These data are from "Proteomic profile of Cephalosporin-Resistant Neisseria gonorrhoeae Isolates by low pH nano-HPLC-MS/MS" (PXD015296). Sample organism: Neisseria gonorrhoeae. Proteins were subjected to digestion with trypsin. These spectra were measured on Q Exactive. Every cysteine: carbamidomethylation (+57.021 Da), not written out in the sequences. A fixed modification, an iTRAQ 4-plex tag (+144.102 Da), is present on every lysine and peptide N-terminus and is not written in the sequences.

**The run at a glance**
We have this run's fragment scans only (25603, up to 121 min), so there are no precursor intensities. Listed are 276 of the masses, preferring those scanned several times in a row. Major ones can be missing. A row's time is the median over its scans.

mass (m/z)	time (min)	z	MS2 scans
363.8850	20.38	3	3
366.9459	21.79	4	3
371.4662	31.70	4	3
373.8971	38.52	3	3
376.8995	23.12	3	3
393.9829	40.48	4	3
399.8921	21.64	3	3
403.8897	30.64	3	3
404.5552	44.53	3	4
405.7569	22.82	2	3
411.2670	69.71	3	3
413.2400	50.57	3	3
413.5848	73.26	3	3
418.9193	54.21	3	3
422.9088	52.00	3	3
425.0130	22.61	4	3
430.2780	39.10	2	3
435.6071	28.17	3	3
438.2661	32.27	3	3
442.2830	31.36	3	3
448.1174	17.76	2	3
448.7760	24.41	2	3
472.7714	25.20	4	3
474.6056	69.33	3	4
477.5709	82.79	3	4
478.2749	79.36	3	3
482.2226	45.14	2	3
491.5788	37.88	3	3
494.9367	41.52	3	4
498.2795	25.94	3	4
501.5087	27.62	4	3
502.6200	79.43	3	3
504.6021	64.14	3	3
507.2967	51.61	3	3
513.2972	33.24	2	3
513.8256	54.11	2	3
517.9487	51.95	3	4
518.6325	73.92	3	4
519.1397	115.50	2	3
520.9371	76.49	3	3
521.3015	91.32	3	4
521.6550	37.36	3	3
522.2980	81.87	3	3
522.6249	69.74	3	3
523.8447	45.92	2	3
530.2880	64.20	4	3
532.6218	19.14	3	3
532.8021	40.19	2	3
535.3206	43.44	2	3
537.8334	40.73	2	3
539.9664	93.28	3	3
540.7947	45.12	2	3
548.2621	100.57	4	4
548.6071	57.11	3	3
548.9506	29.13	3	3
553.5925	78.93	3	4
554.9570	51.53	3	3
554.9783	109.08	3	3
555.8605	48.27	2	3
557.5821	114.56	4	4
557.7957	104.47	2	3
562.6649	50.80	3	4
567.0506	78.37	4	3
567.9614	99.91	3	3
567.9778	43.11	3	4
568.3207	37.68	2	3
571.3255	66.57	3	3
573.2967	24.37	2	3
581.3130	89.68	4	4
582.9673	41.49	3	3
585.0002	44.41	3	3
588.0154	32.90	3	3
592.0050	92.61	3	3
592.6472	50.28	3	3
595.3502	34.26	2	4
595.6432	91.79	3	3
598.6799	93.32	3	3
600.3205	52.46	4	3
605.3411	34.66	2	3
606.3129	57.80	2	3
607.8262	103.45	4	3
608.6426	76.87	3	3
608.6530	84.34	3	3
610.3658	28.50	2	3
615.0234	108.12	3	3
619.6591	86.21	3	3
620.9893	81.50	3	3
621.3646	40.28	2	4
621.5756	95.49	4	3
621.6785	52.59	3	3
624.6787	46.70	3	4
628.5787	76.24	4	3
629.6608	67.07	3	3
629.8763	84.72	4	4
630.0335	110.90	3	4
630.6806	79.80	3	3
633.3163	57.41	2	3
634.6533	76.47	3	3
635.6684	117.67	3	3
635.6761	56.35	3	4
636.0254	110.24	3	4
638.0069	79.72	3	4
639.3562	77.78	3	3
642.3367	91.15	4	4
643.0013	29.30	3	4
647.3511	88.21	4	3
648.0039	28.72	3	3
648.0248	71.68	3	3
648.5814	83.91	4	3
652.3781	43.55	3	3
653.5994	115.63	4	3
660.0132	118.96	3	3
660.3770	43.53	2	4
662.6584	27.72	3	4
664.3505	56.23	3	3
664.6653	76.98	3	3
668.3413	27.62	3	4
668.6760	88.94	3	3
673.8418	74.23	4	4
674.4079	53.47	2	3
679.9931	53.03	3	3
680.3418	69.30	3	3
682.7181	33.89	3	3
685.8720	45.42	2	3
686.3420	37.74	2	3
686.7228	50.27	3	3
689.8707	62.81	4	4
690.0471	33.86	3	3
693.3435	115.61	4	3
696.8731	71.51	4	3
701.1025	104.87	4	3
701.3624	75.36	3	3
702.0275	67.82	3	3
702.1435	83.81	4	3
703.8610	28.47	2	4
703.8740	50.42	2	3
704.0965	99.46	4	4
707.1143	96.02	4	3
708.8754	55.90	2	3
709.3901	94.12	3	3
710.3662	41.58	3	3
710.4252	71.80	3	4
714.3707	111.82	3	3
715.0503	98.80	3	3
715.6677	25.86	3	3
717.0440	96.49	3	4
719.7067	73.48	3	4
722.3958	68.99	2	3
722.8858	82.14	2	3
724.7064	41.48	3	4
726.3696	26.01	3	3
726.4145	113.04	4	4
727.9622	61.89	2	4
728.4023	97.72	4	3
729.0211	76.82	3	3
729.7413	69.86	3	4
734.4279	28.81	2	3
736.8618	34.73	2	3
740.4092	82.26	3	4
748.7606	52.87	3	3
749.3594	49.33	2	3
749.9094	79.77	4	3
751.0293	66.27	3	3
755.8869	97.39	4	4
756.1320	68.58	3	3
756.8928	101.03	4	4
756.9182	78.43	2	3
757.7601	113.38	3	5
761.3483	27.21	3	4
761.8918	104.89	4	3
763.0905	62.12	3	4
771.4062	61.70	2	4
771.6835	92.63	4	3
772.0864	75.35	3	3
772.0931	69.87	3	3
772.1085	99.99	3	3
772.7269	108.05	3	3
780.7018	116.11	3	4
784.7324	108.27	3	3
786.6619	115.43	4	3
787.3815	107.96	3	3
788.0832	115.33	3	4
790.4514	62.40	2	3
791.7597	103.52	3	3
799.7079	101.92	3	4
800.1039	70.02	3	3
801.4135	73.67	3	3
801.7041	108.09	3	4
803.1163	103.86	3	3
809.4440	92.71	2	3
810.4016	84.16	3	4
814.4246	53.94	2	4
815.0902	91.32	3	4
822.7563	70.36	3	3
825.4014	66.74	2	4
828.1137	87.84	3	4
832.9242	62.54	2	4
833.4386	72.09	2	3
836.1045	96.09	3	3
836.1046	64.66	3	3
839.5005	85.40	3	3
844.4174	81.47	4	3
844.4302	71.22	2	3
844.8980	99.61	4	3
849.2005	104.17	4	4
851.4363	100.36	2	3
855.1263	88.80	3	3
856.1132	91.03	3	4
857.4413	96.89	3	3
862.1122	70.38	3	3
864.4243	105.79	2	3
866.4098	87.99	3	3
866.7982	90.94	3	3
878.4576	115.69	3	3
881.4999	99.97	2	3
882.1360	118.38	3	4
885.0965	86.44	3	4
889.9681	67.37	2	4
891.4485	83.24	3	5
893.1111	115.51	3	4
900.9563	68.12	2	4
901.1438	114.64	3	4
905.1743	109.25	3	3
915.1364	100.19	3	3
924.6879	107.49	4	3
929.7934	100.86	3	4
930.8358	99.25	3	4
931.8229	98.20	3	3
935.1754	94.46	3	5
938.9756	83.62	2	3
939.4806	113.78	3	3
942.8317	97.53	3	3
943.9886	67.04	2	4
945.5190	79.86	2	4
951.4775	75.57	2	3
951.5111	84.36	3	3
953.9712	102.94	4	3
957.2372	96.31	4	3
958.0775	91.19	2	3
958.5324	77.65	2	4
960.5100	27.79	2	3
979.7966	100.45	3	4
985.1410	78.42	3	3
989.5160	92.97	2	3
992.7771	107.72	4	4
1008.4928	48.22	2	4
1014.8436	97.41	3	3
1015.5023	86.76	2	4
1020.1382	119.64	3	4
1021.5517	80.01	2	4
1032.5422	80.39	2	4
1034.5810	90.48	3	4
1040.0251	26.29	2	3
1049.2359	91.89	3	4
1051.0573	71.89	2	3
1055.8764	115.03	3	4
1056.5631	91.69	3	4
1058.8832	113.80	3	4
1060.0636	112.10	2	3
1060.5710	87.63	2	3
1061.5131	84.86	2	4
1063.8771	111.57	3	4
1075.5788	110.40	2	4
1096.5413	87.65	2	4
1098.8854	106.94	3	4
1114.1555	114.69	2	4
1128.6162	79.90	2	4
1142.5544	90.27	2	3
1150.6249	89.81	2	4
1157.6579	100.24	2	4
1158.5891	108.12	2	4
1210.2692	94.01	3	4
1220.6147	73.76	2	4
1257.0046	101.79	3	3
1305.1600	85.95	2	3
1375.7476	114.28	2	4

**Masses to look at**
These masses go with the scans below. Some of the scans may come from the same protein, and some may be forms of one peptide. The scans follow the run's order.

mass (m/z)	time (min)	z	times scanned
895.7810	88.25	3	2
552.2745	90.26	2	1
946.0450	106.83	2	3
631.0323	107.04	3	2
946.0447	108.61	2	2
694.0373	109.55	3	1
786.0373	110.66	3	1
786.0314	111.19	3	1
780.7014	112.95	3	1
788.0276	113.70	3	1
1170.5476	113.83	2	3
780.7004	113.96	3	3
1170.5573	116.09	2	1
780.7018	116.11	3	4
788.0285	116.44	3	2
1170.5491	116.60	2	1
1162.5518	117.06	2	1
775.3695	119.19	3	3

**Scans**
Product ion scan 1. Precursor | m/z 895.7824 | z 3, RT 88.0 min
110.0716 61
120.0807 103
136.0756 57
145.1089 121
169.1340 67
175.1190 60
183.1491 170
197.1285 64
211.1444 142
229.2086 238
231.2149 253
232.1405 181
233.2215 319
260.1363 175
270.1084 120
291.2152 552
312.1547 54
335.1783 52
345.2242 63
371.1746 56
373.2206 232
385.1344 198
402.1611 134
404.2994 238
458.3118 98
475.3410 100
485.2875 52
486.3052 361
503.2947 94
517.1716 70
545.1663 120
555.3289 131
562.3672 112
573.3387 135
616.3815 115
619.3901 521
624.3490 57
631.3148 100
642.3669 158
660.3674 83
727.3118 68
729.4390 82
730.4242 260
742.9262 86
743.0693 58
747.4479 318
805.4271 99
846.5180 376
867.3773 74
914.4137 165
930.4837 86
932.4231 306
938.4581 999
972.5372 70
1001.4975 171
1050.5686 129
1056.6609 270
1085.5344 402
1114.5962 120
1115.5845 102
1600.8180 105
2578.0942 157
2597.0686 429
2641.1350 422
Marked peaks: y1 (291.2152), y2 (404.2994), y3 (475.3410), y4 (562.3672), y5 (619.3901), y6 (747.4479), y7 (846.5180), y9 (1056.6609), y14 (1600.8180), b1 (260.1363), b2 (373.2206), b3 (486.3052), b4 (573.3387), b5 (660.3674), b7 (938.4581), b8 (1085.5344), y6-H2O (729.4390), y6-NH3 (730.4242), b4-H2O (555.3289), b6-H2O (805.4271), a1 (232.1405), a2 (345.2242), a3 (458.3118), PI-CO internal (183.1491), PI internal (211.1444), PGD internal (270.1084), CPI internal (371.1746), PGDD internal (385.1344), PGDDC internal (545.1663), imm. F (120.0807), imm. Y (136.0756), cleaved tag (145.1089)
Hits:
1) DLLSSYDFPGDDCPIVQGSALK | 99%
Source protein: Elongation factor Tu (tuf1, Q5F5Q8) (or a close relative)

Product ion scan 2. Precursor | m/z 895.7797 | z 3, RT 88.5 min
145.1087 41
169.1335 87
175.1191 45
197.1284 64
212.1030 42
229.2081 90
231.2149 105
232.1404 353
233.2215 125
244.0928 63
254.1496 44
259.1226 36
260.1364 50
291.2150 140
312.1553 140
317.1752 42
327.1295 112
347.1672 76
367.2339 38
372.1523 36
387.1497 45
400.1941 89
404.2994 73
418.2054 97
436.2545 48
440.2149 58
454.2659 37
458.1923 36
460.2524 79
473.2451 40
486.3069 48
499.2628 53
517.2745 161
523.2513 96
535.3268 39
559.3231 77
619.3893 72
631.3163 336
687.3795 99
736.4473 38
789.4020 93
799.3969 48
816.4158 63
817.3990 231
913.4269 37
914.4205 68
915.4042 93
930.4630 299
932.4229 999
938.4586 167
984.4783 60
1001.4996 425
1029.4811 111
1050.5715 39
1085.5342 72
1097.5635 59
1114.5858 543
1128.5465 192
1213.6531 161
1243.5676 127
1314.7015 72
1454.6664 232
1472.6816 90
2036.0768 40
Marked peaks: y1 (175.1191), y2 (232.1404), y3 (347.1672), y4 (460.2524), y5 (559.3231), y6 (687.3795), y8 (930.4630), y9 (1001.4996), y10 (1114.5858), y11 (1213.6531), y12 (1314.7015), b6 (816.4158), y9-NH3 (984.4783), y10-NH3 (1097.5635), b3-NH3 (400.1941), b4-NH3 (499.2628), b7-H2O (913.4269), b7-NH3 (914.4205), b12-NH3 (1454.6664), DPV internal (312.1553), NEQ internal (372.1523), PVDQ internal (440.2149), cleaved tag (145.1087)
Hits:
1) NGTVNWDPVDQTVLANEQVIDGR picked at isotope +1 | 90%
Source protein: Leucine--tRNA ligase (leuS, Q5FAJ3)

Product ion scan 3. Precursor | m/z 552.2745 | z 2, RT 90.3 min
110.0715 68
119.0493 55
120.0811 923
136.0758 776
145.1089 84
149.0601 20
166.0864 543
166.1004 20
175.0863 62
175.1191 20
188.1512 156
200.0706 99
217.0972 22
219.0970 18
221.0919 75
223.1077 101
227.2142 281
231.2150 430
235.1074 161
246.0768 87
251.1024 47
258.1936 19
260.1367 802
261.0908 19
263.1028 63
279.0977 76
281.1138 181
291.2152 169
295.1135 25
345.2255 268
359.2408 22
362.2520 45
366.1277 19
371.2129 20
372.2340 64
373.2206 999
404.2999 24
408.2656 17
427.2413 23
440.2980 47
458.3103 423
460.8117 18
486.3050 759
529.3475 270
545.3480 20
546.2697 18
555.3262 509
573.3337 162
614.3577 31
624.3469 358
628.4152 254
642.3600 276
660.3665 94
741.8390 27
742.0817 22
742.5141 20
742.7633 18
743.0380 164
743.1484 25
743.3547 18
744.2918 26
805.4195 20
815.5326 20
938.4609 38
Relative to scan 1, this peptide measures about 1581.79 Da lighter. Shared peaks include scan 1's b1, b2, b3, b4, b5 and b7.
Marked peaks: y1 (166.0864), y2 (281.1138), b1 (260.1367), b2 (373.2206), b3 (486.3050), b4 (573.3337), b5 (660.3665), b7 (938.4609), y2-H2O (263.1028), b4-H2O (555.3262), b5-H2O (642.3600), b6-H2O (805.4195), a2 (345.2255), a3 (458.3103), SY-CO internal (223.1077), SY internal (251.1024), YD internal (279.0977), SYD internal (366.1277), imm. F (120.0811), imm. Y (136.0758), cleaved tag (145.1089)
Hits:
1) DLLSSYDF | 99%
Source protein: Elongation factor Tu (tuf1, Q5F5Q8) (or a close relative)

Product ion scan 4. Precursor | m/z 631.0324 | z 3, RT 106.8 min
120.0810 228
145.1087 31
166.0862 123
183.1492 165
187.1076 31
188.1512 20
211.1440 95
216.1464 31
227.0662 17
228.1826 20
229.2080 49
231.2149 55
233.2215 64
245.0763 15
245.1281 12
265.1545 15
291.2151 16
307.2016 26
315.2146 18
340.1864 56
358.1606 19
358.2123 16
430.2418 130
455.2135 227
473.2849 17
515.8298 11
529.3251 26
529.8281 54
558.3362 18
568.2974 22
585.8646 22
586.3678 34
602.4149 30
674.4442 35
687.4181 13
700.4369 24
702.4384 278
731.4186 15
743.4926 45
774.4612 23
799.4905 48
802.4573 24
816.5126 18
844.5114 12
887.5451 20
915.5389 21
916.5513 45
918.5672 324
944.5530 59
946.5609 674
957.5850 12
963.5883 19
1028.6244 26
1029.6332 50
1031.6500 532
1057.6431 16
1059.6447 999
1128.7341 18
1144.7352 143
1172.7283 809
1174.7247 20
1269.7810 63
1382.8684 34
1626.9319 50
Marked peaks: y1 (166.0862), y2 (265.1545), b1 (216.1464), b2 (315.2146), b3 (430.2418), b4 (702.4384), b5 (799.4905), b6 (946.5609), b7 (1059.6447), b8 (1172.7283), b9 (1269.7810), b10 (1382.8684), b12 (1626.9319), a1 (188.1512), a4 (674.4442), a6 (918.5672), a7 (1031.6500), a8 (1144.7352), LP-CO internal (183.1492), LP internal (211.1440), ED-H2O internal (227.0662), ED internal (245.0763), PF internal (245.1281), PIE internal (340.1864), IED internal (358.1606), PFL internal (358.2123), PIED internal (455.2135), imm. F (120.0810), cleaved tag (145.1087)
Hits:
1) AVDKPFLLPIEDVF | 99%
Source protein: Elongation factor Tu (tuf1, Q5F5Q8) (or a close relative)

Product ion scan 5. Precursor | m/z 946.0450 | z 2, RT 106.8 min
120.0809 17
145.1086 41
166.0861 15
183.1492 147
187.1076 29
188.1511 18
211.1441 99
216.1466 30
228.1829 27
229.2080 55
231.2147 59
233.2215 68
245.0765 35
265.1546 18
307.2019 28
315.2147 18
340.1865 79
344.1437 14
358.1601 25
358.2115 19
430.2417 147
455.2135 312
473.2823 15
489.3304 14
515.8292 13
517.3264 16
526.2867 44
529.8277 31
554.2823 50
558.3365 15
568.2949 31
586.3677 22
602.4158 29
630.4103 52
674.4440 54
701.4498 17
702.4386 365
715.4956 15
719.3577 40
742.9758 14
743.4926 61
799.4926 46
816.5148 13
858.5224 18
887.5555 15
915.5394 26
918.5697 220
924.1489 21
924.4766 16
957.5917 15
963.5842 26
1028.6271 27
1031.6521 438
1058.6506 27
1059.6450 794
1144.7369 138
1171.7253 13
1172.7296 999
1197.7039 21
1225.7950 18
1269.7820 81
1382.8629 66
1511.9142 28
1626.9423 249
The same neutral mass as scan 4, in a different charge state and at about the same time. The peaks in common include that scan's b5, b7, b8, b9, b10, b12, y1 and y2.
Marked peaks: y1 (166.0861), y2 (265.1546), y6 (719.3577), b1 (216.1466), b2 (315.2147), b3 (430.2417), b4 (702.4386), b5 (799.4926), b7 (1059.6450), b8 (1172.7296), b9 (1269.7820), b10 (1382.8629), b11 (1511.9142), b12 (1626.9423), a1 (188.1511), a4 (674.4440), a7 (1031.6521), a8 (1144.7369), LP-CO internal (183.1492), LP internal (211.1441), ED internal (245.0765), PIE internal (340.1865), EDV internal (344.1437), IED internal (358.1601), PFL internal (358.2115), PIED internal (455.2135), KPF internal (517.3264), PIEDV internal (554.2823), KPFL internal (630.4103), imm. F (120.0809), cleaved tag (145.1086)
Hits:
1) AVDKPFLLPIEDVF | 99%
Source protein: Elongation factor Tu (tuf1, Q5F5Q8) (or a close relative)

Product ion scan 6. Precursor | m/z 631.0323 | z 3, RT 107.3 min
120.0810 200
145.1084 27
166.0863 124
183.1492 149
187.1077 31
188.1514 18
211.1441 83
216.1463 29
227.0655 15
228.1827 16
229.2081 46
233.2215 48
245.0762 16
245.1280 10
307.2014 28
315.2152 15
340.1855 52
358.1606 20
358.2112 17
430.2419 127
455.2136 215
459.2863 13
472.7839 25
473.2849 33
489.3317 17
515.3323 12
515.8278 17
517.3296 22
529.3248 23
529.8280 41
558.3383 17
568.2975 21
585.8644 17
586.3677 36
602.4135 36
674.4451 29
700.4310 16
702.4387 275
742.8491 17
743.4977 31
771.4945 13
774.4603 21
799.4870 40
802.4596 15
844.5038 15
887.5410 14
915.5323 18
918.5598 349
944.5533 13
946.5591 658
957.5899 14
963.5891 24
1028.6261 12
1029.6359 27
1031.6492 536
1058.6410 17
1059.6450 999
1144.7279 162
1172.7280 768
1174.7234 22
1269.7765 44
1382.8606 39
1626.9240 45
Same precursor as scan 4. Recurring here: scan 4's b5, b6, b7, b8, b9, b10, b12 and y1.
Marked peaks: y1 (166.0863), b1 (216.1463), b2 (315.2152), b3 (430.2419), b4 (702.4387), b5 (799.4870), b6 (946.5591), b7 (1059.6450), b8 (1172.7280), b9 (1269.7765), b10 (1382.8606), b12 (1626.9240), a1 (188.1514), a4 (674.4451), a5 (771.4945), a6 (918.5598), a7 (1031.6492), a8 (1144.7279), LP-CO internal (183.1492), LP internal (211.1441), ED-H2O internal (227.0655), ED internal (245.0762), PF internal (245.1280), PIE internal (340.1855), IED internal (358.1606), PFL internal (358.2112), PIED internal (455.2136), imm. F (120.0810), cleaved tag (145.1084)
Hits:
1) AVDKPFLLPIEDVF | 99%
Source protein: Elongation factor Tu (tuf1, Q5F5Q8) (or a close relative)

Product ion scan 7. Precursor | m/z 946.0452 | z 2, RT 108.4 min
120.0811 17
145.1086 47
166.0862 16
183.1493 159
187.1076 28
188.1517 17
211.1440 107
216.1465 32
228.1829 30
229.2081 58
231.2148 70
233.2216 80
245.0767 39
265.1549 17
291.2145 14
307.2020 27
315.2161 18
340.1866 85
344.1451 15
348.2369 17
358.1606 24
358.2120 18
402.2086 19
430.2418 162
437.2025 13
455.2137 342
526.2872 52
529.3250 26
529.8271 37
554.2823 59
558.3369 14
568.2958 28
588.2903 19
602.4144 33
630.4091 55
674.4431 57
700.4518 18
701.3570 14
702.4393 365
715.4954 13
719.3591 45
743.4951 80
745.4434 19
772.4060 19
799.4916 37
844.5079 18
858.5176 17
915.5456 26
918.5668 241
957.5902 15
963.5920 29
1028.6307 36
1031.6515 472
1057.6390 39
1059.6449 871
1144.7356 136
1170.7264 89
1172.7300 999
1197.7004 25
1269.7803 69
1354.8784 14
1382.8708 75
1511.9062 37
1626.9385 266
Same precursor as scan 5, but 2 min later. Shared peaks include scan 5's b8, b9, b10, b11, b12, y1, y2 and y6.
Marked peaks: y1 (166.0862), y2 (265.1549), y6 (719.3591), b1 (216.1465), b2 (315.2161), b3 (430.2418), b4 (702.4393), b5 (799.4916), b7 (1059.6449), b8 (1172.7300), b9 (1269.7803), b10 (1382.8708), b11 (1511.9062), b12 (1626.9385), y6-H2O (701.3570), a1 (188.1517), a4 (674.4431), a7 (1031.6515), a8 (1144.7356), a10 (1354.8784), LP-CO internal (183.1493), LP internal (211.1440), ED internal (245.0767), PIE internal (340.1866), EDV internal (344.1451), IED internal (358.1606), PFL internal (358.2120), PIED internal (455.2137), PIEDV internal (554.2823), KPFL internal (630.4091), imm. F (120.0811), cleaved tag (145.1086)
Hits:
1) AVDKPFLLPIEDVF | 99%
Source protein: Elongation factor Tu (tuf1, Q5F5Q8) (or a close relative)

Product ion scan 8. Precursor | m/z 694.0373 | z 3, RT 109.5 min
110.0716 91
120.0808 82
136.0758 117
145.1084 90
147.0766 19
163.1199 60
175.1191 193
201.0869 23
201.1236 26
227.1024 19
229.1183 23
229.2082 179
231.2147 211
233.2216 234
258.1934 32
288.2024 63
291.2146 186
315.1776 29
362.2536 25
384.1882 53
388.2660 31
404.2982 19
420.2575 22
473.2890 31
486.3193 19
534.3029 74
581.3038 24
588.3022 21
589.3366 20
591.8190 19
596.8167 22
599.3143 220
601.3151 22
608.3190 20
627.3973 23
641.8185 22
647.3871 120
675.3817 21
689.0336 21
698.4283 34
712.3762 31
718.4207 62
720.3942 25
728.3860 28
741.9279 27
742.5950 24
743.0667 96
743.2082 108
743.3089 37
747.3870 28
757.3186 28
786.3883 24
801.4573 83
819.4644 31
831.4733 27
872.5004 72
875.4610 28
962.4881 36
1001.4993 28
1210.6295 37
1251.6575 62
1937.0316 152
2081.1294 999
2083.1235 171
Marked peaks: y1 (175.1191), y5 (599.3143), y7 (875.4610), y8 (962.4881), b1 (258.1934), b3 (534.3029), b4 (647.3871), b5 (718.4207), b6 (819.4644), y3-NH3 (384.1882), y5-H2O (581.3038), b6-H2O (801.4573), b7-H2O (872.5004), imm. F (120.0808), imm. Y (136.0758), cleaved tag (145.1084)
Hits:
1) IFELATALDSYIPTPER | 90%
Source protein: Elongation factor Tu (tuf1, Q5F5Q8)

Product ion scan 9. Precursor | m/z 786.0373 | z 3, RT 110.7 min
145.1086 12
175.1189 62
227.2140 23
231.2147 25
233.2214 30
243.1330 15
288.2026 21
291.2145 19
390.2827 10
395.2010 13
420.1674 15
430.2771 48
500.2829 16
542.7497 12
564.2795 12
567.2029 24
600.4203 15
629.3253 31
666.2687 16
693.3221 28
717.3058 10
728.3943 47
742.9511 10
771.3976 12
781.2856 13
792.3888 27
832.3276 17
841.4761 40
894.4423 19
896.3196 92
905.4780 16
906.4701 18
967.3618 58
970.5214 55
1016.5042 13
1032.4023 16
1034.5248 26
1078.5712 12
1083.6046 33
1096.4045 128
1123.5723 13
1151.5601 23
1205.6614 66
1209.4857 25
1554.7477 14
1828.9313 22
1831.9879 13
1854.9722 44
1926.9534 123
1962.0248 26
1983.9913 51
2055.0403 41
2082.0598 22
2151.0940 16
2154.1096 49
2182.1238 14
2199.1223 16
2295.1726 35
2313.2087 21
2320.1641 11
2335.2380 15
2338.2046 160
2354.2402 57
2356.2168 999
Marked peaks: y1 (175.1189), y2 (288.2026), y4 (564.2795), y5 (693.3221), y6 (792.3888), y7 (905.4780), y8 (1034.5248), b2 (420.1674), b3 (567.2029), b4 (666.2687), b6 (896.3196), b7 (967.3618), b8 (1096.4045), b9 (1209.4857), y4-CH4SO (500.2829), y5-CH4SO (629.3253), y6-CH4SO (728.3943), y7-CH4SO (841.4761), y8-CH4SO (970.5214), y8-H2O (1016.5042), y9-CH4SO (1083.6046), b6-CH4SO (832.3276), b8-CH4SO (1032.4023), cleaved tag (145.1086)
Hits:
1) CDM[Oxidation]VDDAELLELVEM[Oxidation]EIR | 90%
Source protein: Elongation factor Tu (tuf1, Q5F5Q8)

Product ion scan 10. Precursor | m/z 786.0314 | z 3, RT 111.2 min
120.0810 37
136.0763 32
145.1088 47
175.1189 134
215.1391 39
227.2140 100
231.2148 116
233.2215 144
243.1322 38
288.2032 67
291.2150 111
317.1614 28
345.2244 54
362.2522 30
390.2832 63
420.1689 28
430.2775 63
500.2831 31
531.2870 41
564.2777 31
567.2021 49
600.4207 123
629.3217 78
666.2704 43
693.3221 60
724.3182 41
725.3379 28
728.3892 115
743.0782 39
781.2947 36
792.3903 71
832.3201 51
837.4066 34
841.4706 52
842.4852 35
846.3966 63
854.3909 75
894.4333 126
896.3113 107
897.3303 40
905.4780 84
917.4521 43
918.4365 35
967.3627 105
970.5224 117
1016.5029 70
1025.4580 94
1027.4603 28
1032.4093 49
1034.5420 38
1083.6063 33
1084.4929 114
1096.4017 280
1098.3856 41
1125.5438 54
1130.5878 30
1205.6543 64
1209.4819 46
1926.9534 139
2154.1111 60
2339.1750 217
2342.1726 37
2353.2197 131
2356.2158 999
Same precursor as scan 9. Recurring here: that scan's b8, b9, y1, y2, y4, y5, y6 and y7.
Marked peaks: y1 (175.1189), y2 (288.2032), y4 (564.2777), y5 (693.3221), y6 (792.3903), y7 (905.4780), b2 (420.1689), b3 (567.2021), b4 (666.2704), b5 (781.2947), b6 (896.3113), b7 (967.3627), b8 (1096.4017), b9 (1209.4819), y4-CH4SO (500.2831), y5-CH4SO (629.3217), y6-CH4SO (728.3892), y8-CH4SO (970.5224), y8-H2O (1016.5029), y9-CH4SO (1083.6063), y9-NH3 (1130.5878), y14-NH3^2 (837.4066), b6-CH4SO (832.3201), b8-CH4SO (1032.4093), cleaved tag (145.1088)
Hits:
1) CDM[Oxidation]VDDAELLELVEM[Oxidation]EIR | 99%
Source protein: Elongation factor Tu (tuf1, Q5F5Q8)
Probably co-isolated: TFNCGIGMVVIVAAEDADAVR, charge 3, m/z 784.73; its peaks: y3 (345.2244), y5 (531.2870), b5 (724.3182), y8 (846.3966), b8 (1025.4580)

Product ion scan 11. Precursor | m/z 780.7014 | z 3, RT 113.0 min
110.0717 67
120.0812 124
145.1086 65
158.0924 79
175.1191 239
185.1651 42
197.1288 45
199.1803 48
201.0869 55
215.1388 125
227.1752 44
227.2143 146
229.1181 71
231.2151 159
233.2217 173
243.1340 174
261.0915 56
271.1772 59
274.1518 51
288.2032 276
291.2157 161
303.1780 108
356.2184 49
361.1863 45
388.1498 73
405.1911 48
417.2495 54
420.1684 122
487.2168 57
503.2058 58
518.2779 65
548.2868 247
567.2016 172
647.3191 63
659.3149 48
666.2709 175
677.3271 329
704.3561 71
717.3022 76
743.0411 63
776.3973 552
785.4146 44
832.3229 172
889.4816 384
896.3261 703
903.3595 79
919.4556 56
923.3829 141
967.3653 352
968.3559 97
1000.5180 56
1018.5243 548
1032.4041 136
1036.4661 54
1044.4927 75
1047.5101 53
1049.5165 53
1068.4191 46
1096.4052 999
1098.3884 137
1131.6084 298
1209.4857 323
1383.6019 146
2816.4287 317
Compared with scan 10, the neutral mass is about 15.99 Da lighter. The peaks in common include that scan's b3, b4, b6, b7, b8, b9, y1 and y2. Moved by the same mass: that scan's y4 to 548.2868, y5 to 677.3271, y6 to 776.3973, y7 to 889.4816.
Marked peaks: y1 (175.1191), y2 (288.2032), y3 (417.2495), y4 (548.2868), y5 (677.3271), y6 (776.3973), y7 (889.4816), y8 (1018.5243), y9 (1131.6084), b2 (420.1684), b3 (567.2016), b4 (666.2709), b6 (896.3261), b7 (967.3653), b8 (1096.4052), b9 (1209.4857), y1-NH3 (158.0924), y2-NH3 (271.1772), y5-H2O (659.3149), y8-H2O (1000.5180), b3-CH4SO (503.2058), b5-CH4SO (717.3022), b6-CH4SO (832.3229), b7-CH4SO (903.3595), b8-CH4SO (1032.4041), LL-CO internal (199.1803), AE internal (201.0869), EL-CO internal (215.1388), LL internal (227.1752), VE internal (229.1181), EL internal (243.1340), EM internal (261.0915), ELL internal (356.2184), cleaved tag (145.1086)
Hits:
1) CDM[Oxidation]VDDAELLELVEMEIR | 99%
Source protein: Elongation factor Tu (tuf1, Q5F5Q8)

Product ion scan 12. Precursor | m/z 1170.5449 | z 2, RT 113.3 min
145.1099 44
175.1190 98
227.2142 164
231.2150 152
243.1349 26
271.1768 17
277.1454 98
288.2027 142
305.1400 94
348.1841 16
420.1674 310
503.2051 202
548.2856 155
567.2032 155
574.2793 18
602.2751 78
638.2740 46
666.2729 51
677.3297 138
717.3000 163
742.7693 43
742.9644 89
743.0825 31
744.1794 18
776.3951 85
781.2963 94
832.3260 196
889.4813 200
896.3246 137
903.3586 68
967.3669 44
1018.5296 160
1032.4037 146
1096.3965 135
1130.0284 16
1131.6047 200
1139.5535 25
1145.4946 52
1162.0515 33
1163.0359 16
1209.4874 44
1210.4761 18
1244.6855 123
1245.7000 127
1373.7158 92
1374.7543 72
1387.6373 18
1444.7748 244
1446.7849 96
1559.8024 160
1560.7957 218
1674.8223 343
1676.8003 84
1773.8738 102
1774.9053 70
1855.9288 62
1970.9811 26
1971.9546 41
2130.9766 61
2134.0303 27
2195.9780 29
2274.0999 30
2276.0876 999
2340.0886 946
The same neutral mass as scan 11, in a different charge state and at about the same time. The peaks in common include that scan's y1, y2, y4, y5, y6, y7, y8 and y9.
Marked peaks: y1 (175.1190), y2 (288.2027), y4 (548.2856), y5 (677.3297), y6 (776.3951), y7 (889.4813), y8 (1018.5296), y9 (1131.6047), y10 (1244.6855), y12 (1444.7748), y13 (1559.8024), y14 (1674.8223), y15 (1773.8738), b1 (305.1400), b2 (420.1674), b3 (567.2032), b4 (666.2729), b5 (781.2963), b6 (896.3246), b7 (967.3669), b8 (1096.3965), b9 (1209.4874), y2-NH3 (271.1768), y17-CH4SO (1971.9546), b3-CH4SO (503.2051), b4-CH4SO (602.2751), b5-CH4SO (717.3000), b6-CH4SO (832.3260), b7-CH4SO (903.3586), b8-CH4SO (1032.4037), b9-CH4SO (1145.4946), a1 (277.1454), a4 (638.2740), prec (2340.0886), EL internal (243.1349), cleaved tag (145.1099), y13 iso1 (1560.7957)
Hits:
1) CDM[Oxidation]VDDAELLELVEMEIR | 99%
Source protein: Elongation factor Tu (tuf1, Q5F5Q8)

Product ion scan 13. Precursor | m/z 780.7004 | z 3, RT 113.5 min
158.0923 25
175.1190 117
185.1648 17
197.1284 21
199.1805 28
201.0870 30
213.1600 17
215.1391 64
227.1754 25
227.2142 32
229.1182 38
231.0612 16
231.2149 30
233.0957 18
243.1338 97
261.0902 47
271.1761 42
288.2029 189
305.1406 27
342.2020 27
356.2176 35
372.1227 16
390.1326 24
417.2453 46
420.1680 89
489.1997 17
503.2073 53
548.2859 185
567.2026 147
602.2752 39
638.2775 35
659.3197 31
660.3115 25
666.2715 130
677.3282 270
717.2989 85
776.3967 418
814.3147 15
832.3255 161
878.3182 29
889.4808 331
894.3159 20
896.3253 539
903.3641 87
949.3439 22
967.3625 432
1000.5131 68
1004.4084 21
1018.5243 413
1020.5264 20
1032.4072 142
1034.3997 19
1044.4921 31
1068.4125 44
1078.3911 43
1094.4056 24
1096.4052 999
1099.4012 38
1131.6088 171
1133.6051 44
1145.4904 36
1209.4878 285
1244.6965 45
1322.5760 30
Same precursor as scan 11. The peaks in common include scan 11's y2, y3, y4, y5, y6, y7, y8 and y9.
Marked peaks: y1 (175.1190), y2 (288.2029), y3 (417.2453), y4 (548.2859), y5 (677.3282), y6 (776.3967), y7 (889.4808), y8 (1018.5243), y9 (1131.6088), y10 (1244.6965), b1 (305.1406), b2 (420.1680), b3 (567.2026), b4 (666.2715), b6 (896.3253), b7 (967.3625), b8 (1096.4052), b9 (1209.4878), b10 (1322.5760), y1-NH3 (158.0923), y2-NH3 (271.1761), y5-H2O (659.3197), y8-H2O (1000.5131), b3-CH4SO (503.2073), b4-CH4SO (602.2752), b5-CH4SO (717.2989), b6-CH4SO (832.3255), b6-H2O (878.3182), b7-CH4SO (903.3641), b7-H2O (949.3439), b8-CH4SO (1032.4072), b8-H2O (1078.3911), b9-CH4SO (1145.4904), a4 (638.2775), a8 (1068.4125), LV-CO internal (185.1648), LL-CO internal (199.1805), AE internal (201.0870), LV internal (213.1600), EL-CO internal (215.1391), LL internal (227.1754), VE internal (229.1182), DD internal (231.0612), EM-CO internal (233.0957), EL internal (243.1338), EM internal (261.0902), ELV internal (342.2020), ELL internal (356.2176), EME-H2O internal (372.1227), EME internal (390.1326), VEME internal (489.1997)
Hits:
1) CDM[Oxidation]VDDAELLELVEMEIR | 99%
Source protein: Elongation factor Tu (tuf1, Q5F5Q8)

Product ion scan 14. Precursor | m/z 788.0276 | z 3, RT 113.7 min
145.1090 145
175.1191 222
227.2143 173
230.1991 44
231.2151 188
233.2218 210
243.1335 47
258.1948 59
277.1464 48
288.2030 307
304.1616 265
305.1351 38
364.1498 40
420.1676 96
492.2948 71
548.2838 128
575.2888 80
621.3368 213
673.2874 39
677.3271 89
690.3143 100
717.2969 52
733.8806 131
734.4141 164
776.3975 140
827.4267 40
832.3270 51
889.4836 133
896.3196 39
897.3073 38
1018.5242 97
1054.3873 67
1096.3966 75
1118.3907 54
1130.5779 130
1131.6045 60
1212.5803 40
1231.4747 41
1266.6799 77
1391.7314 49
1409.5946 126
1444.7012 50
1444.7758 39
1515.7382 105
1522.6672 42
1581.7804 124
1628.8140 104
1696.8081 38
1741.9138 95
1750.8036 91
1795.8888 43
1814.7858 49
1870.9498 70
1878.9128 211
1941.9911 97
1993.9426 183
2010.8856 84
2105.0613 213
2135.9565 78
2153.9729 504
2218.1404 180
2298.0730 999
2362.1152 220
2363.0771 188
Compared with scan 9, this peptide measures about 5.97 Da heavier. Recurring here: scan 9's b2, b6, y1 and y2.
Marked peaks: y1 (175.1191), y2 (288.2030), y4 (548.2838), y5 (677.3271), y6 (776.3975), y7 (889.4836), y8 (1018.5242), y9 (1131.6045), y12^2 (733.8806), y13 (1581.7804), y14 (1696.8081), y15 (1795.8888), b1 (305.1351), b2 (420.1676), b6 (896.3196), b8 (1118.3907), b9 (1231.4747), b14 (1814.7858), y16-CH4SO (1878.9128), y17-CH4SO (1993.9426), b5-CH4SO (717.2969), b6-CH4SO (832.3270), b8-CH4SO (1054.3873), b11-CH4SO (1409.5946), b14-CH4SO (1750.8036), b16-CH4SO (2010.8856), a1 (277.1464), cleaved tag (145.1090)
Hits:
1) CDM[Oxidation]VDDAELLELVEMEIR and a sodium ion in place of a proton (+21.982 Da), position not fixed by the fragments | 90%
Source protein: Elongation factor Tu (tuf1, Q5F5Q8)

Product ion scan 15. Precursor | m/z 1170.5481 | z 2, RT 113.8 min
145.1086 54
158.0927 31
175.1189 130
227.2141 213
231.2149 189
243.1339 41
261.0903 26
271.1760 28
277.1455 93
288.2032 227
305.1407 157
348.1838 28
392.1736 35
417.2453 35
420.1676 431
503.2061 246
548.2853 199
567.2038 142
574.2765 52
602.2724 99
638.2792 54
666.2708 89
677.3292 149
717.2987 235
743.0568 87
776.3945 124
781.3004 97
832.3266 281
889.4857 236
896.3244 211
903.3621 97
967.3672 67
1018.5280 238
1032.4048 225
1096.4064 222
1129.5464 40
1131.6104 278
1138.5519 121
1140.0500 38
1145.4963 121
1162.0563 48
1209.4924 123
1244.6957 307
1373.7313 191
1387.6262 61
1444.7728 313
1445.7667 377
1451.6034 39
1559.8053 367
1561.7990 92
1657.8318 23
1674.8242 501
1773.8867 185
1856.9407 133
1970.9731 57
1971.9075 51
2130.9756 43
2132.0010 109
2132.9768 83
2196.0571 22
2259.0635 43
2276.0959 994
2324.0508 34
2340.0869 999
The same neutral mass as scan 11, at another charge. Recurring here: that scan's y2, y3, y4, y5, y6, y7, y8 and y9.
Marked peaks: y1 (175.1189), y2 (288.2032), y3 (417.2453), y4 (548.2853), y5 (677.3292), y6 (776.3945), y7 (889.4857), y8 (1018.5280), y9 (1131.6104), y10 (1244.6957), y11 (1373.7313), y12 (1444.7728), y13 (1559.8053), y14 (1674.8242), y15 (1773.8867), b1 (305.1407), b2 (420.1676), b3 (567.2038), b4 (666.2708), b5 (781.3004), b6 (896.3244), b7 (967.3672), b8 (1096.4064), b9 (1209.4924), b11 (1451.6034), y1-NH3 (158.0927), y2-NH3 (271.1760), y16-CH4SO (1856.9407), b3-CH4SO (503.2061), b4-CH4SO (602.2724), b5-CH4SO (717.2987), b6-CH4SO (832.3266), b7-CH4SO (903.3621), b8-CH4SO (1032.4048), b9-CH4SO (1145.4963), b11-CH4SO (1387.6262), a1 (277.1455), a2 (392.1736), a4 (638.2792), prec-CH4SO^2 (1138.5519), prec (2340.0869), EL internal (243.1339), EM internal (261.0903), cleaved tag (145.1086), y12 iso1 (1445.7667)
Hits:
1) CDM[Oxidation]VDDAELLELVEMEIR | 99%
Source protein: Elongation factor Tu (tuf1, Q5F5Q8)

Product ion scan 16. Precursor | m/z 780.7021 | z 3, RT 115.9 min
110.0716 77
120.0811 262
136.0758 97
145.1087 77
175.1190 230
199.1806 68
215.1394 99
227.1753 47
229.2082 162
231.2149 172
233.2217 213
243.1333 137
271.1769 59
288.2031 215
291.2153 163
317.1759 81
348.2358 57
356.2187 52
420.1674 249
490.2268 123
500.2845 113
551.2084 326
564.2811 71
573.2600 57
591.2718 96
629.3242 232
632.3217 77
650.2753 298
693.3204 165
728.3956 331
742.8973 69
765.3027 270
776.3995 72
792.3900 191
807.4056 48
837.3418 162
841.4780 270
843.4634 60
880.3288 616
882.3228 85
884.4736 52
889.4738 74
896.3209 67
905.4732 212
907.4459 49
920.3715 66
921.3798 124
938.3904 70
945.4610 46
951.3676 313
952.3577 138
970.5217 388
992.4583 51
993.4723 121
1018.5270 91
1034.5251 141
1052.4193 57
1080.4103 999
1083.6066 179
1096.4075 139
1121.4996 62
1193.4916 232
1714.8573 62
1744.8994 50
Same precursor as scan 11, but 3 min later. A modification may sit on another residue here, which would move the fragments between the two sites. The peaks in common include that scan's b2, y1 and y2.
Marked peaks: y1 (175.1190), y2 (288.2031), y4 (564.2811), y5 (693.3204), y6 (792.3900), y7 (905.4732), y8 (1034.5251), b2 (420.1674), b3 (551.2084), b4 (650.2753), b5 (765.3027), b6 (880.3288), b7 (951.3676), b8 (1080.4103), b9 (1193.4916), y2-NH3 (271.1769), y4-CH4SO (500.2845), y5-CH4SO (629.3242), y6-CH4SO (728.3956), y7-CH4SO (841.4780), y8-CH4SO (970.5217), y9-CH4SO (1083.6066), a8 (1052.4193), LL-CO internal (199.1806), EL-CO internal (215.1394), LL internal (227.1753), EL internal (243.1333), ELL internal (356.2187), cleaved tag (145.1087)
Hits:
1) CDMVDDAELLELVEM[Oxidation]EIR | 99%
Source protein: Elongation factor Tu (tuf1, Q5F5Q8)
Probably co-isolated: ETDTMDTFMESSWYFFR, charge 3, m/z 779.67; its peaks: b3 (490.2268), b4 (591.2718), y4 (632.3217), b6 (837.3418), b7 (938.3904), y7 (992.4583), y8 (1121.4996)

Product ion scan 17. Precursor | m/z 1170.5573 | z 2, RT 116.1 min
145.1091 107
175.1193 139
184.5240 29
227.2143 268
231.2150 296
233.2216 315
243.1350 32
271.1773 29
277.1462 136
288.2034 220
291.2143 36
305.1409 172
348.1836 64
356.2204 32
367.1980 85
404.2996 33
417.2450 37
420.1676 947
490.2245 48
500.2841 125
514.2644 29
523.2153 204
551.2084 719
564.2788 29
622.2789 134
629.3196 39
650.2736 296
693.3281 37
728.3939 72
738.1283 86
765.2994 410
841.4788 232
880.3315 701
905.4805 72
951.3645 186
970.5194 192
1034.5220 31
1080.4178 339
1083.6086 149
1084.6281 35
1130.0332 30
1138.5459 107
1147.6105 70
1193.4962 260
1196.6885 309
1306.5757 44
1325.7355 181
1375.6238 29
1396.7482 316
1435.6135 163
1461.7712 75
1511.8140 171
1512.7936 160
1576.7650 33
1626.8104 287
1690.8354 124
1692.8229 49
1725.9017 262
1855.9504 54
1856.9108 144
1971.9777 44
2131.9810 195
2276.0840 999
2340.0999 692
Same neutral mass as scan 16, in a different charge state and at about the same time. Shared peaks include that scan's b8, b9, y1, y2, y4, y5, y7 and y8.
Marked peaks: y1 (175.1193), y2 (288.2034), y3 (417.2450), y4 (564.2788), y5 (693.3281), y7 (905.4805), y8 (1034.5220), y9 (1147.6105), y14 (1690.8354), b1 (305.1409), b2 (420.1676), b3 (551.2084), b4 (650.2736), b5 (765.2994), b6 (880.3315), b7 (951.3645), b8 (1080.4178), b9 (1193.4962), b10 (1306.5757), b11 (1435.6135), y2-NH3 (271.1773), y4-CH4SO (500.2841), y6-CH4SO (728.3939), y7-CH4SO (841.4788), y8-CH4SO (970.5194), y9-CH4SO (1083.6086), y10-CH4SO (1196.6885), y11-CH4SO (1325.7355), y15-CH4SO (1725.9017), a1 (277.1462), a3 (523.2153), a4 (622.2789), prec-CH4SO^2 (1138.5459), prec (2340.0999), EL internal (243.1350), ELL internal (356.2204), cleaved tag (145.1091)
Hits:
1) CDMVDDAELLELVEM[Oxidation]EIR | 90%
Source protein: Elongation factor Tu (tuf1, Q5F5Q8)

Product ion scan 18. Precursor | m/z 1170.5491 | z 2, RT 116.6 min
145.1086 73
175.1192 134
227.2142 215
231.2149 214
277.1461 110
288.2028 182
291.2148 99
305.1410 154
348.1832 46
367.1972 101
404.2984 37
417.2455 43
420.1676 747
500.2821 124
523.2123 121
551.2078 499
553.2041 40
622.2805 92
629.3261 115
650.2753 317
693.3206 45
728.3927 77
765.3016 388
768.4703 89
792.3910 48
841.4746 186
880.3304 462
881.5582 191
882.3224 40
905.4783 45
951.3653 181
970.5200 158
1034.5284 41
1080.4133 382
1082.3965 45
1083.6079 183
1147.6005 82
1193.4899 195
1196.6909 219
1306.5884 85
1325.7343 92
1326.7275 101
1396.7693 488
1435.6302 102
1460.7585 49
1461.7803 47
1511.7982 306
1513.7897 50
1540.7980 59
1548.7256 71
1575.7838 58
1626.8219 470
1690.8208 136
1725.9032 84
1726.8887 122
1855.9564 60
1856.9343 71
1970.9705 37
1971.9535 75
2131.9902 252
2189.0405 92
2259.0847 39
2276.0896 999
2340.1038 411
Same neutral mass as scan 16, in a different charge state. Shared peaks include scan 16's b8, b9, y1, y2, y5, y6, y7 and y8.
Marked peaks: y1 (175.1192), y2 (288.2028), y3 (417.2455), y5 (693.3206), y6 (792.3910), y7 (905.4783), y8 (1034.5284), y9 (1147.6005), y12 (1460.7585), y13 (1575.7838), y14 (1690.8208), b1 (305.1410), b2 (420.1676), b3 (551.2078), b4 (650.2753), b5 (765.3016), b6 (880.3304), b7 (951.3653), b8 (1080.4133), b9 (1193.4899), b10 (1306.5884), b11 (1435.6302), b12 (1548.7256), y4-CH4SO (500.2821), y5-CH4SO (629.3261), y6-CH4SO (728.3927), y7-CH4SO (841.4746), y8-CH4SO (970.5200), y9-CH4SO (1083.6079), y10-CH4SO (1196.6909), y11-CH4SO (1325.7343), y12-CH4SO (1396.7693), y13-CH4SO (1511.7982), y14-CH4SO (1626.8219), y16-CH4SO (1856.9343), y17-CH4SO (1971.9535), a1 (277.1461), a3 (523.2123), a4 (622.2805), prec (2340.1038), cleaved tag (145.1086), y11-CH4SO iso1 (1326.7275)
Hits:
1) CDMVDDAELLELVEM[Oxidation]EIR | 99%
Source protein: Elongation factor Tu (tuf1, Q5F5Q8)

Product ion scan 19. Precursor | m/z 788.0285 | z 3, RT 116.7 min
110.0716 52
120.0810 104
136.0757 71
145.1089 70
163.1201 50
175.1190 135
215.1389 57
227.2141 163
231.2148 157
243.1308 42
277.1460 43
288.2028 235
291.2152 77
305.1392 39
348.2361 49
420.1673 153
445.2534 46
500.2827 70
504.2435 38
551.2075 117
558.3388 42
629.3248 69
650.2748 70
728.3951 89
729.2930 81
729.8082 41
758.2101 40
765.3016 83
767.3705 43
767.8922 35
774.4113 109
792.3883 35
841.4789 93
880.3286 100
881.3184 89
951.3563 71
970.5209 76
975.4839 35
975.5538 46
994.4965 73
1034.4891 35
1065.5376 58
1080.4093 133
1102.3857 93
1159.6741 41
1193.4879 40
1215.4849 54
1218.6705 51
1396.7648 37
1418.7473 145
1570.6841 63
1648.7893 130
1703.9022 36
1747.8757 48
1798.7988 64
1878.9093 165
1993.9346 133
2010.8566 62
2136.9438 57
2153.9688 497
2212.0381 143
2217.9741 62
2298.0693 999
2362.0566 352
Same precursor as scan 14, but 3 min later. A modification may sit on another residue here, which would move the fragments between the two sites. Recurring here: that scan's b1, b2, y1 and y2.
Marked peaks: y1 (175.1190), y2 (288.2028), y6 (792.3883), b1 (305.1392), b2 (420.1673), b3 (551.2075), b4 (650.2748), b5 (765.3016), b6 (880.3286), b7 (951.3563), b8 (1102.3857), b9 (1215.4849), b12 (1570.6841), b14 (1798.7988), y4-CH4SO (500.2827), y5-CH4SO (629.3248), y6-CH4SO (728.3951), y7-CH4SO (841.4789), y8-CH4SO (970.5209), y12-CH4SO (1418.7473), y15-CH4SO (1747.8757), y16-CH4SO (1878.9093), y17-CH4SO (1993.9346), a1 (277.1460), prec (2362.0566), cleaved tag (145.1089)
Hits:
1) CDMVDDAELLELVEM[Oxidation]EIR and a sodium ion in place of a proton (+21.982 Da), position not fixed by the fragments | 90%
Source protein: Elongation factor Tu (tuf1, Q5F5Q8)

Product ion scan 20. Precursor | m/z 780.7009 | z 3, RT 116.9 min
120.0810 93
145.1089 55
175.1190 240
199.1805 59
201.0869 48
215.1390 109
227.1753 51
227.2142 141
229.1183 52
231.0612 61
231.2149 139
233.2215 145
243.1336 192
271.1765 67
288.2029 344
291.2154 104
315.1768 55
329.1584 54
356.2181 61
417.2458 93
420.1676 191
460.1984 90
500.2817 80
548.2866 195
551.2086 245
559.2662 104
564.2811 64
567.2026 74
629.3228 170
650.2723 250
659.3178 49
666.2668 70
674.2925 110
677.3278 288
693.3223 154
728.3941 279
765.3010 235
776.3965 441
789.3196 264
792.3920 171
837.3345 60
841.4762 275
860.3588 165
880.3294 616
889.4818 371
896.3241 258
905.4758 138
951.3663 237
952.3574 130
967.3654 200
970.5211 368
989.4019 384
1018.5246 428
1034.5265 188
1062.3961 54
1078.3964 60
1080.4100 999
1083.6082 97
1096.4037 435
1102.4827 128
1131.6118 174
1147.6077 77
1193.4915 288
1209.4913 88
The same neutral mass as scan 15, at another charge, but 3 min later. Shared peaks include that scan's y2, y3, y4, y5, y6, y7, y8 and y9.
Marked peaks: y1 (175.1190), y2 (288.2029), y3 (417.2458), y4 (548.2866), y5 (677.3278), y6 (776.3965), y7 (889.4818), y8 (1018.5246), y9 (1131.6118), b2 (420.1676), b3 (567.2026), b4 (666.2668), b6 (896.3241), b7 (967.3654), b8 (1096.4037), b9 (1209.4913), y2-NH3 (271.1765), y5-H2O (659.3178), b8-H2O (1078.3964), ELL internal (356.2181), cleaved tag (145.1089)
Hits:
1) CDM[Oxidation]VDDAELLELVEMEIR | 50%
2) CDMVDDAELLELVEM[Oxidation]EIR | 45%
These differ only in where the modification sits.
Source protein: Elongation factor Tu (tuf1, Q5F5Q8)

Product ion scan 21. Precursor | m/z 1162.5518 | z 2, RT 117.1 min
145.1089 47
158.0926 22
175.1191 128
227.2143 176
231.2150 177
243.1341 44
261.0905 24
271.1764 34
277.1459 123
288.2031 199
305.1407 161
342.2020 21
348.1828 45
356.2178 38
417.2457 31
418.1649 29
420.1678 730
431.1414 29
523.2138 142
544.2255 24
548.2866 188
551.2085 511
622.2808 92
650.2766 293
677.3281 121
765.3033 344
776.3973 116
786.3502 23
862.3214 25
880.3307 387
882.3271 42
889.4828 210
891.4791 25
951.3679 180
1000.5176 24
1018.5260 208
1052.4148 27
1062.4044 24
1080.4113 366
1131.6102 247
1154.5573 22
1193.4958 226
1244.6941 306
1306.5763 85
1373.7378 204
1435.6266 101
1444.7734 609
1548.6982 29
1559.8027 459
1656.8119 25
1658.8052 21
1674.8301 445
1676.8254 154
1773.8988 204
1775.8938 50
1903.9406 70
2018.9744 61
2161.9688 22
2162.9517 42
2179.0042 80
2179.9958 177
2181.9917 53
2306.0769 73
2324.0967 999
Relative to scan 12, this peptide measures about 15.99 Da lighter. Recurring here: that scan's y7, y8, y9, y10, y12, y13, y14 and y15. Moved by the same mass: scan 12's b3 to 551.2085, b4 to 650.2766, b5 to 765.3033, b6 to 880.3307, b7 to 951.3679.
Marked peaks: y1 (175.1191), y2 (288.2031), y3 (417.2457), y4 (548.2866), y5 (677.3281), y6 (776.3973), y7 (889.4828), y8 (1018.5260), y9 (1131.6102), y10 (1244.6941), y11 (1373.7378), y12 (1444.7734), y13 (1559.8027), y14 (1674.8301), y15 (1773.8988), b1 (305.1407), b2 (420.1678), b3 (551.2085), b4 (650.2766), b5 (765.3033), b6 (880.3307), b7 (951.3679), b8 (1080.4113), b9 (1193.4958), b10 (1306.5763), b11 (1435.6266), b12 (1548.6982), y1-NH3 (158.0926), y2-NH3 (271.1764), y8-H2O (1000.5176), y14-H2O (1656.8119), b6-H2O (862.3214), b8-H2O (1062.4044), a1 (277.1459), a3 (523.2138), a4 (622.2808), a8 (1052.4148), prec (2324.0967), EL internal (243.1341), EM internal (261.0905), ELV internal (342.2020), ELL internal (356.2178), DDAE internal (431.1414), cleaved tag (145.1089)
Hits:
1) CDMVDDAELLELVEMEIR | 99%
Source protein: Elongation factor Tu (tuf1, Q5F5Q8)

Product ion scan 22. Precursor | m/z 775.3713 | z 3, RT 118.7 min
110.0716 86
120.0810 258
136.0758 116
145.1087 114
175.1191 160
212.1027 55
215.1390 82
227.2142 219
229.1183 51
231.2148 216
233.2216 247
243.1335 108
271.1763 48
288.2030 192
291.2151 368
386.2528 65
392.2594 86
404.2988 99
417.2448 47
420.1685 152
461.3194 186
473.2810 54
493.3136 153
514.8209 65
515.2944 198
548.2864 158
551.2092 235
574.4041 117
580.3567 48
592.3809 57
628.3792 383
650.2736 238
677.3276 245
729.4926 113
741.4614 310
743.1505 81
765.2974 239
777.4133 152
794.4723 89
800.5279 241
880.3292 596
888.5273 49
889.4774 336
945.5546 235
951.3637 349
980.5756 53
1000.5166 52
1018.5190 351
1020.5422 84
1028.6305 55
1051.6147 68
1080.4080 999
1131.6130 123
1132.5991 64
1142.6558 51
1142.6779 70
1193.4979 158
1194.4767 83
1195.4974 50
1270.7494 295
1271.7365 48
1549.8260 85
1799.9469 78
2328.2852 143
Same neutral mass as scan 21, at another charge, but 2 min later. Recurring here: scan 21's y1, y2, y3, y4, y5, y7, y8 and y9.
Marked peaks: y1 (175.1191), y2 (288.2030), y3 (417.2448), y4 (548.2864), y5 (677.3276), y7 (889.4774), y8 (1018.5190), y9 (1131.6130), b2 (420.1685), b3 (551.2092), b4 (650.2736), b5 (765.2974), b6 (880.3292), b7 (951.3637), b8 (1080.4080), b9 (1193.4979), y2-NH3 (271.1763), y8-H2O (1000.5166), EL-CO internal (215.1390), VE internal (229.1183), EL internal (243.1335), cleaved tag (145.1087)
Hits:
1) CDMVDDAELLELVEMEIR | 99%
Source protein: Elongation factor Tu (tuf1, Q5F5Q8)
Probably co-isolated: AAVELLFGVQVASVTTVTTK, charge 3, m/z 774.79; its peaks: y1 (291.2151), b3 (386.2528), y2 (392.2594), y3 (493.3136), b4 (515.2944), y4 (592.3809), b5 (628.3792), b6 (741.4614), y6 (794.4723), b7 (888.5273), b8 (945.5546), y8 (980.5756), y9 (1051.6147)

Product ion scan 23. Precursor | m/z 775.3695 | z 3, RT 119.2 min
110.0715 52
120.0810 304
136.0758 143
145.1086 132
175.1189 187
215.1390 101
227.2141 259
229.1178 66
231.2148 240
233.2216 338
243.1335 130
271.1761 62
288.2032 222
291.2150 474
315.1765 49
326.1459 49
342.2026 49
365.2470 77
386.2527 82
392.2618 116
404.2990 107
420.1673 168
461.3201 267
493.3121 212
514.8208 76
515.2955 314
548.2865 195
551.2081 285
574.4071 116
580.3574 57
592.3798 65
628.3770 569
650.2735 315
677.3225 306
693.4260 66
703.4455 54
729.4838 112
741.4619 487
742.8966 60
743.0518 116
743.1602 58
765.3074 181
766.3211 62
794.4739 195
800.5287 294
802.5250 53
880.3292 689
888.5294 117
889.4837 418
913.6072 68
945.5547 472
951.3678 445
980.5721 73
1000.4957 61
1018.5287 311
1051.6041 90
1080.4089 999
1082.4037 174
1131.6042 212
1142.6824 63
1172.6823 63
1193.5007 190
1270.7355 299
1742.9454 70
The same neutral mass as scan 21, at another charge, but 2 min later. Shared peaks include scan 21's b9, y1, y2, y4, y5, y7, y8 and y9.
Marked peaks: y1 (175.1189), y2 (288.2032), y4 (548.2865), y5 (677.3225), y7 (889.4837), y8 (1018.5287), y9 (1131.6042), b2 (420.1673), b3 (551.2081), b4 (650.2735), b5 (765.3074), b6 (880.3292), b7 (951.3678), b8 (1080.4089), b9 (1193.5007), y2-NH3 (271.1761), EL-CO internal (215.1390), VE internal (229.1178), EL internal (243.1335), ELV internal (342.2026), cleaved tag (145.1086)
Hits:
1) CDMVDDAELLELVEMEIR | 99%
Source protein: Elongation factor Tu (tuf1, Q5F5Q8)
Probably co-isolated: AAVELLFGVQVASVTTVTTK, charge 3, m/z 774.79; its peaks: y1 (291.2150), b3 (386.2527), y2 (392.2618), y3 (493.3121), b4 (515.2955), y4 (592.3798), b5 (628.3770), y5 (693.4260), b6 (741.4619), y6 (794.4739), b7 (888.5294), b8 (945.5547), y8 (980.5721), b10 (1172.6823)

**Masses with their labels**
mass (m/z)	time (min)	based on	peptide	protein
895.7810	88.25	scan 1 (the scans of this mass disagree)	DLLSSYDFPGDDCPIVQGSALK	tuf1 (or a close relative)
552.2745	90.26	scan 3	DLLSSYDF	tuf1 (or a close relative)
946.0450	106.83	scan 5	AVDKPFLLPIEDVF	tuf1 (or a close relative)
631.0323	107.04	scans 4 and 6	AVDKPFLLPIEDVF	tuf1 (or a close relative)
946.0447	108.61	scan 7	AVDKPFLLPIEDVF	tuf1 (or a close relative)
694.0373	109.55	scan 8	IFELATALDSYIPTPER	tuf1
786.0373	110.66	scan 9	CDM[Oxidation]VDDAELLELVEM[Oxidation]EIR	tuf1
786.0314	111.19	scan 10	CDM[Oxidation]VDDAELLELVEM[Oxidation]EIR	tuf1
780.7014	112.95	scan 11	CDM[Oxidation]VDDAELLELVEMEIR	tuf1
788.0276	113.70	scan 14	CDM[Oxidation]VDDAELLELVEMEIR + a sodium ion in place of a proton (+21.982 Da) (site open)	tuf1
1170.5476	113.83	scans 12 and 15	CDM[Oxidation]VDDAELLELVEMEIR	tuf1
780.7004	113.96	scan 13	CDM[Oxidation]VDDAELLELVEMEIR	tuf1
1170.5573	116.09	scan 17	CDMVDDAELLELVEM[Oxidation]EIR	tuf1
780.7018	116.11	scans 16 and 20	CDMVDDAELLELVEM[Oxidation]EIR	tuf1
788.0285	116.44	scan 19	CDMVDDAELLELVEM[Oxidation]EIR plus a sodium ion in place of a proton (+21.982 Da), site not determined	tuf1
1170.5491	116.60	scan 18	CDMVDDAELLELVEM[Oxidation]EIR	tuf1
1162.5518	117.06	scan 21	CDMVDDAELLELVEMEIR	tuf1
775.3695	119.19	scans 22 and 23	CDMVDDAELLELVEMEIR	tuf1

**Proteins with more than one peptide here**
- Scans 1, 3, 4, 5, 6, 7, 8, 9, 10, 11, 12, 13, 14, 15, 16, 17, 18, 19, 20, 21, 22 and 23: 5 peptides of Elongation factor Tu (tuf1, Q5F5Q8). These scans cover residues 138-177 and 189-219 of its 394 residues. 3 of the peptides could also come from a close relative.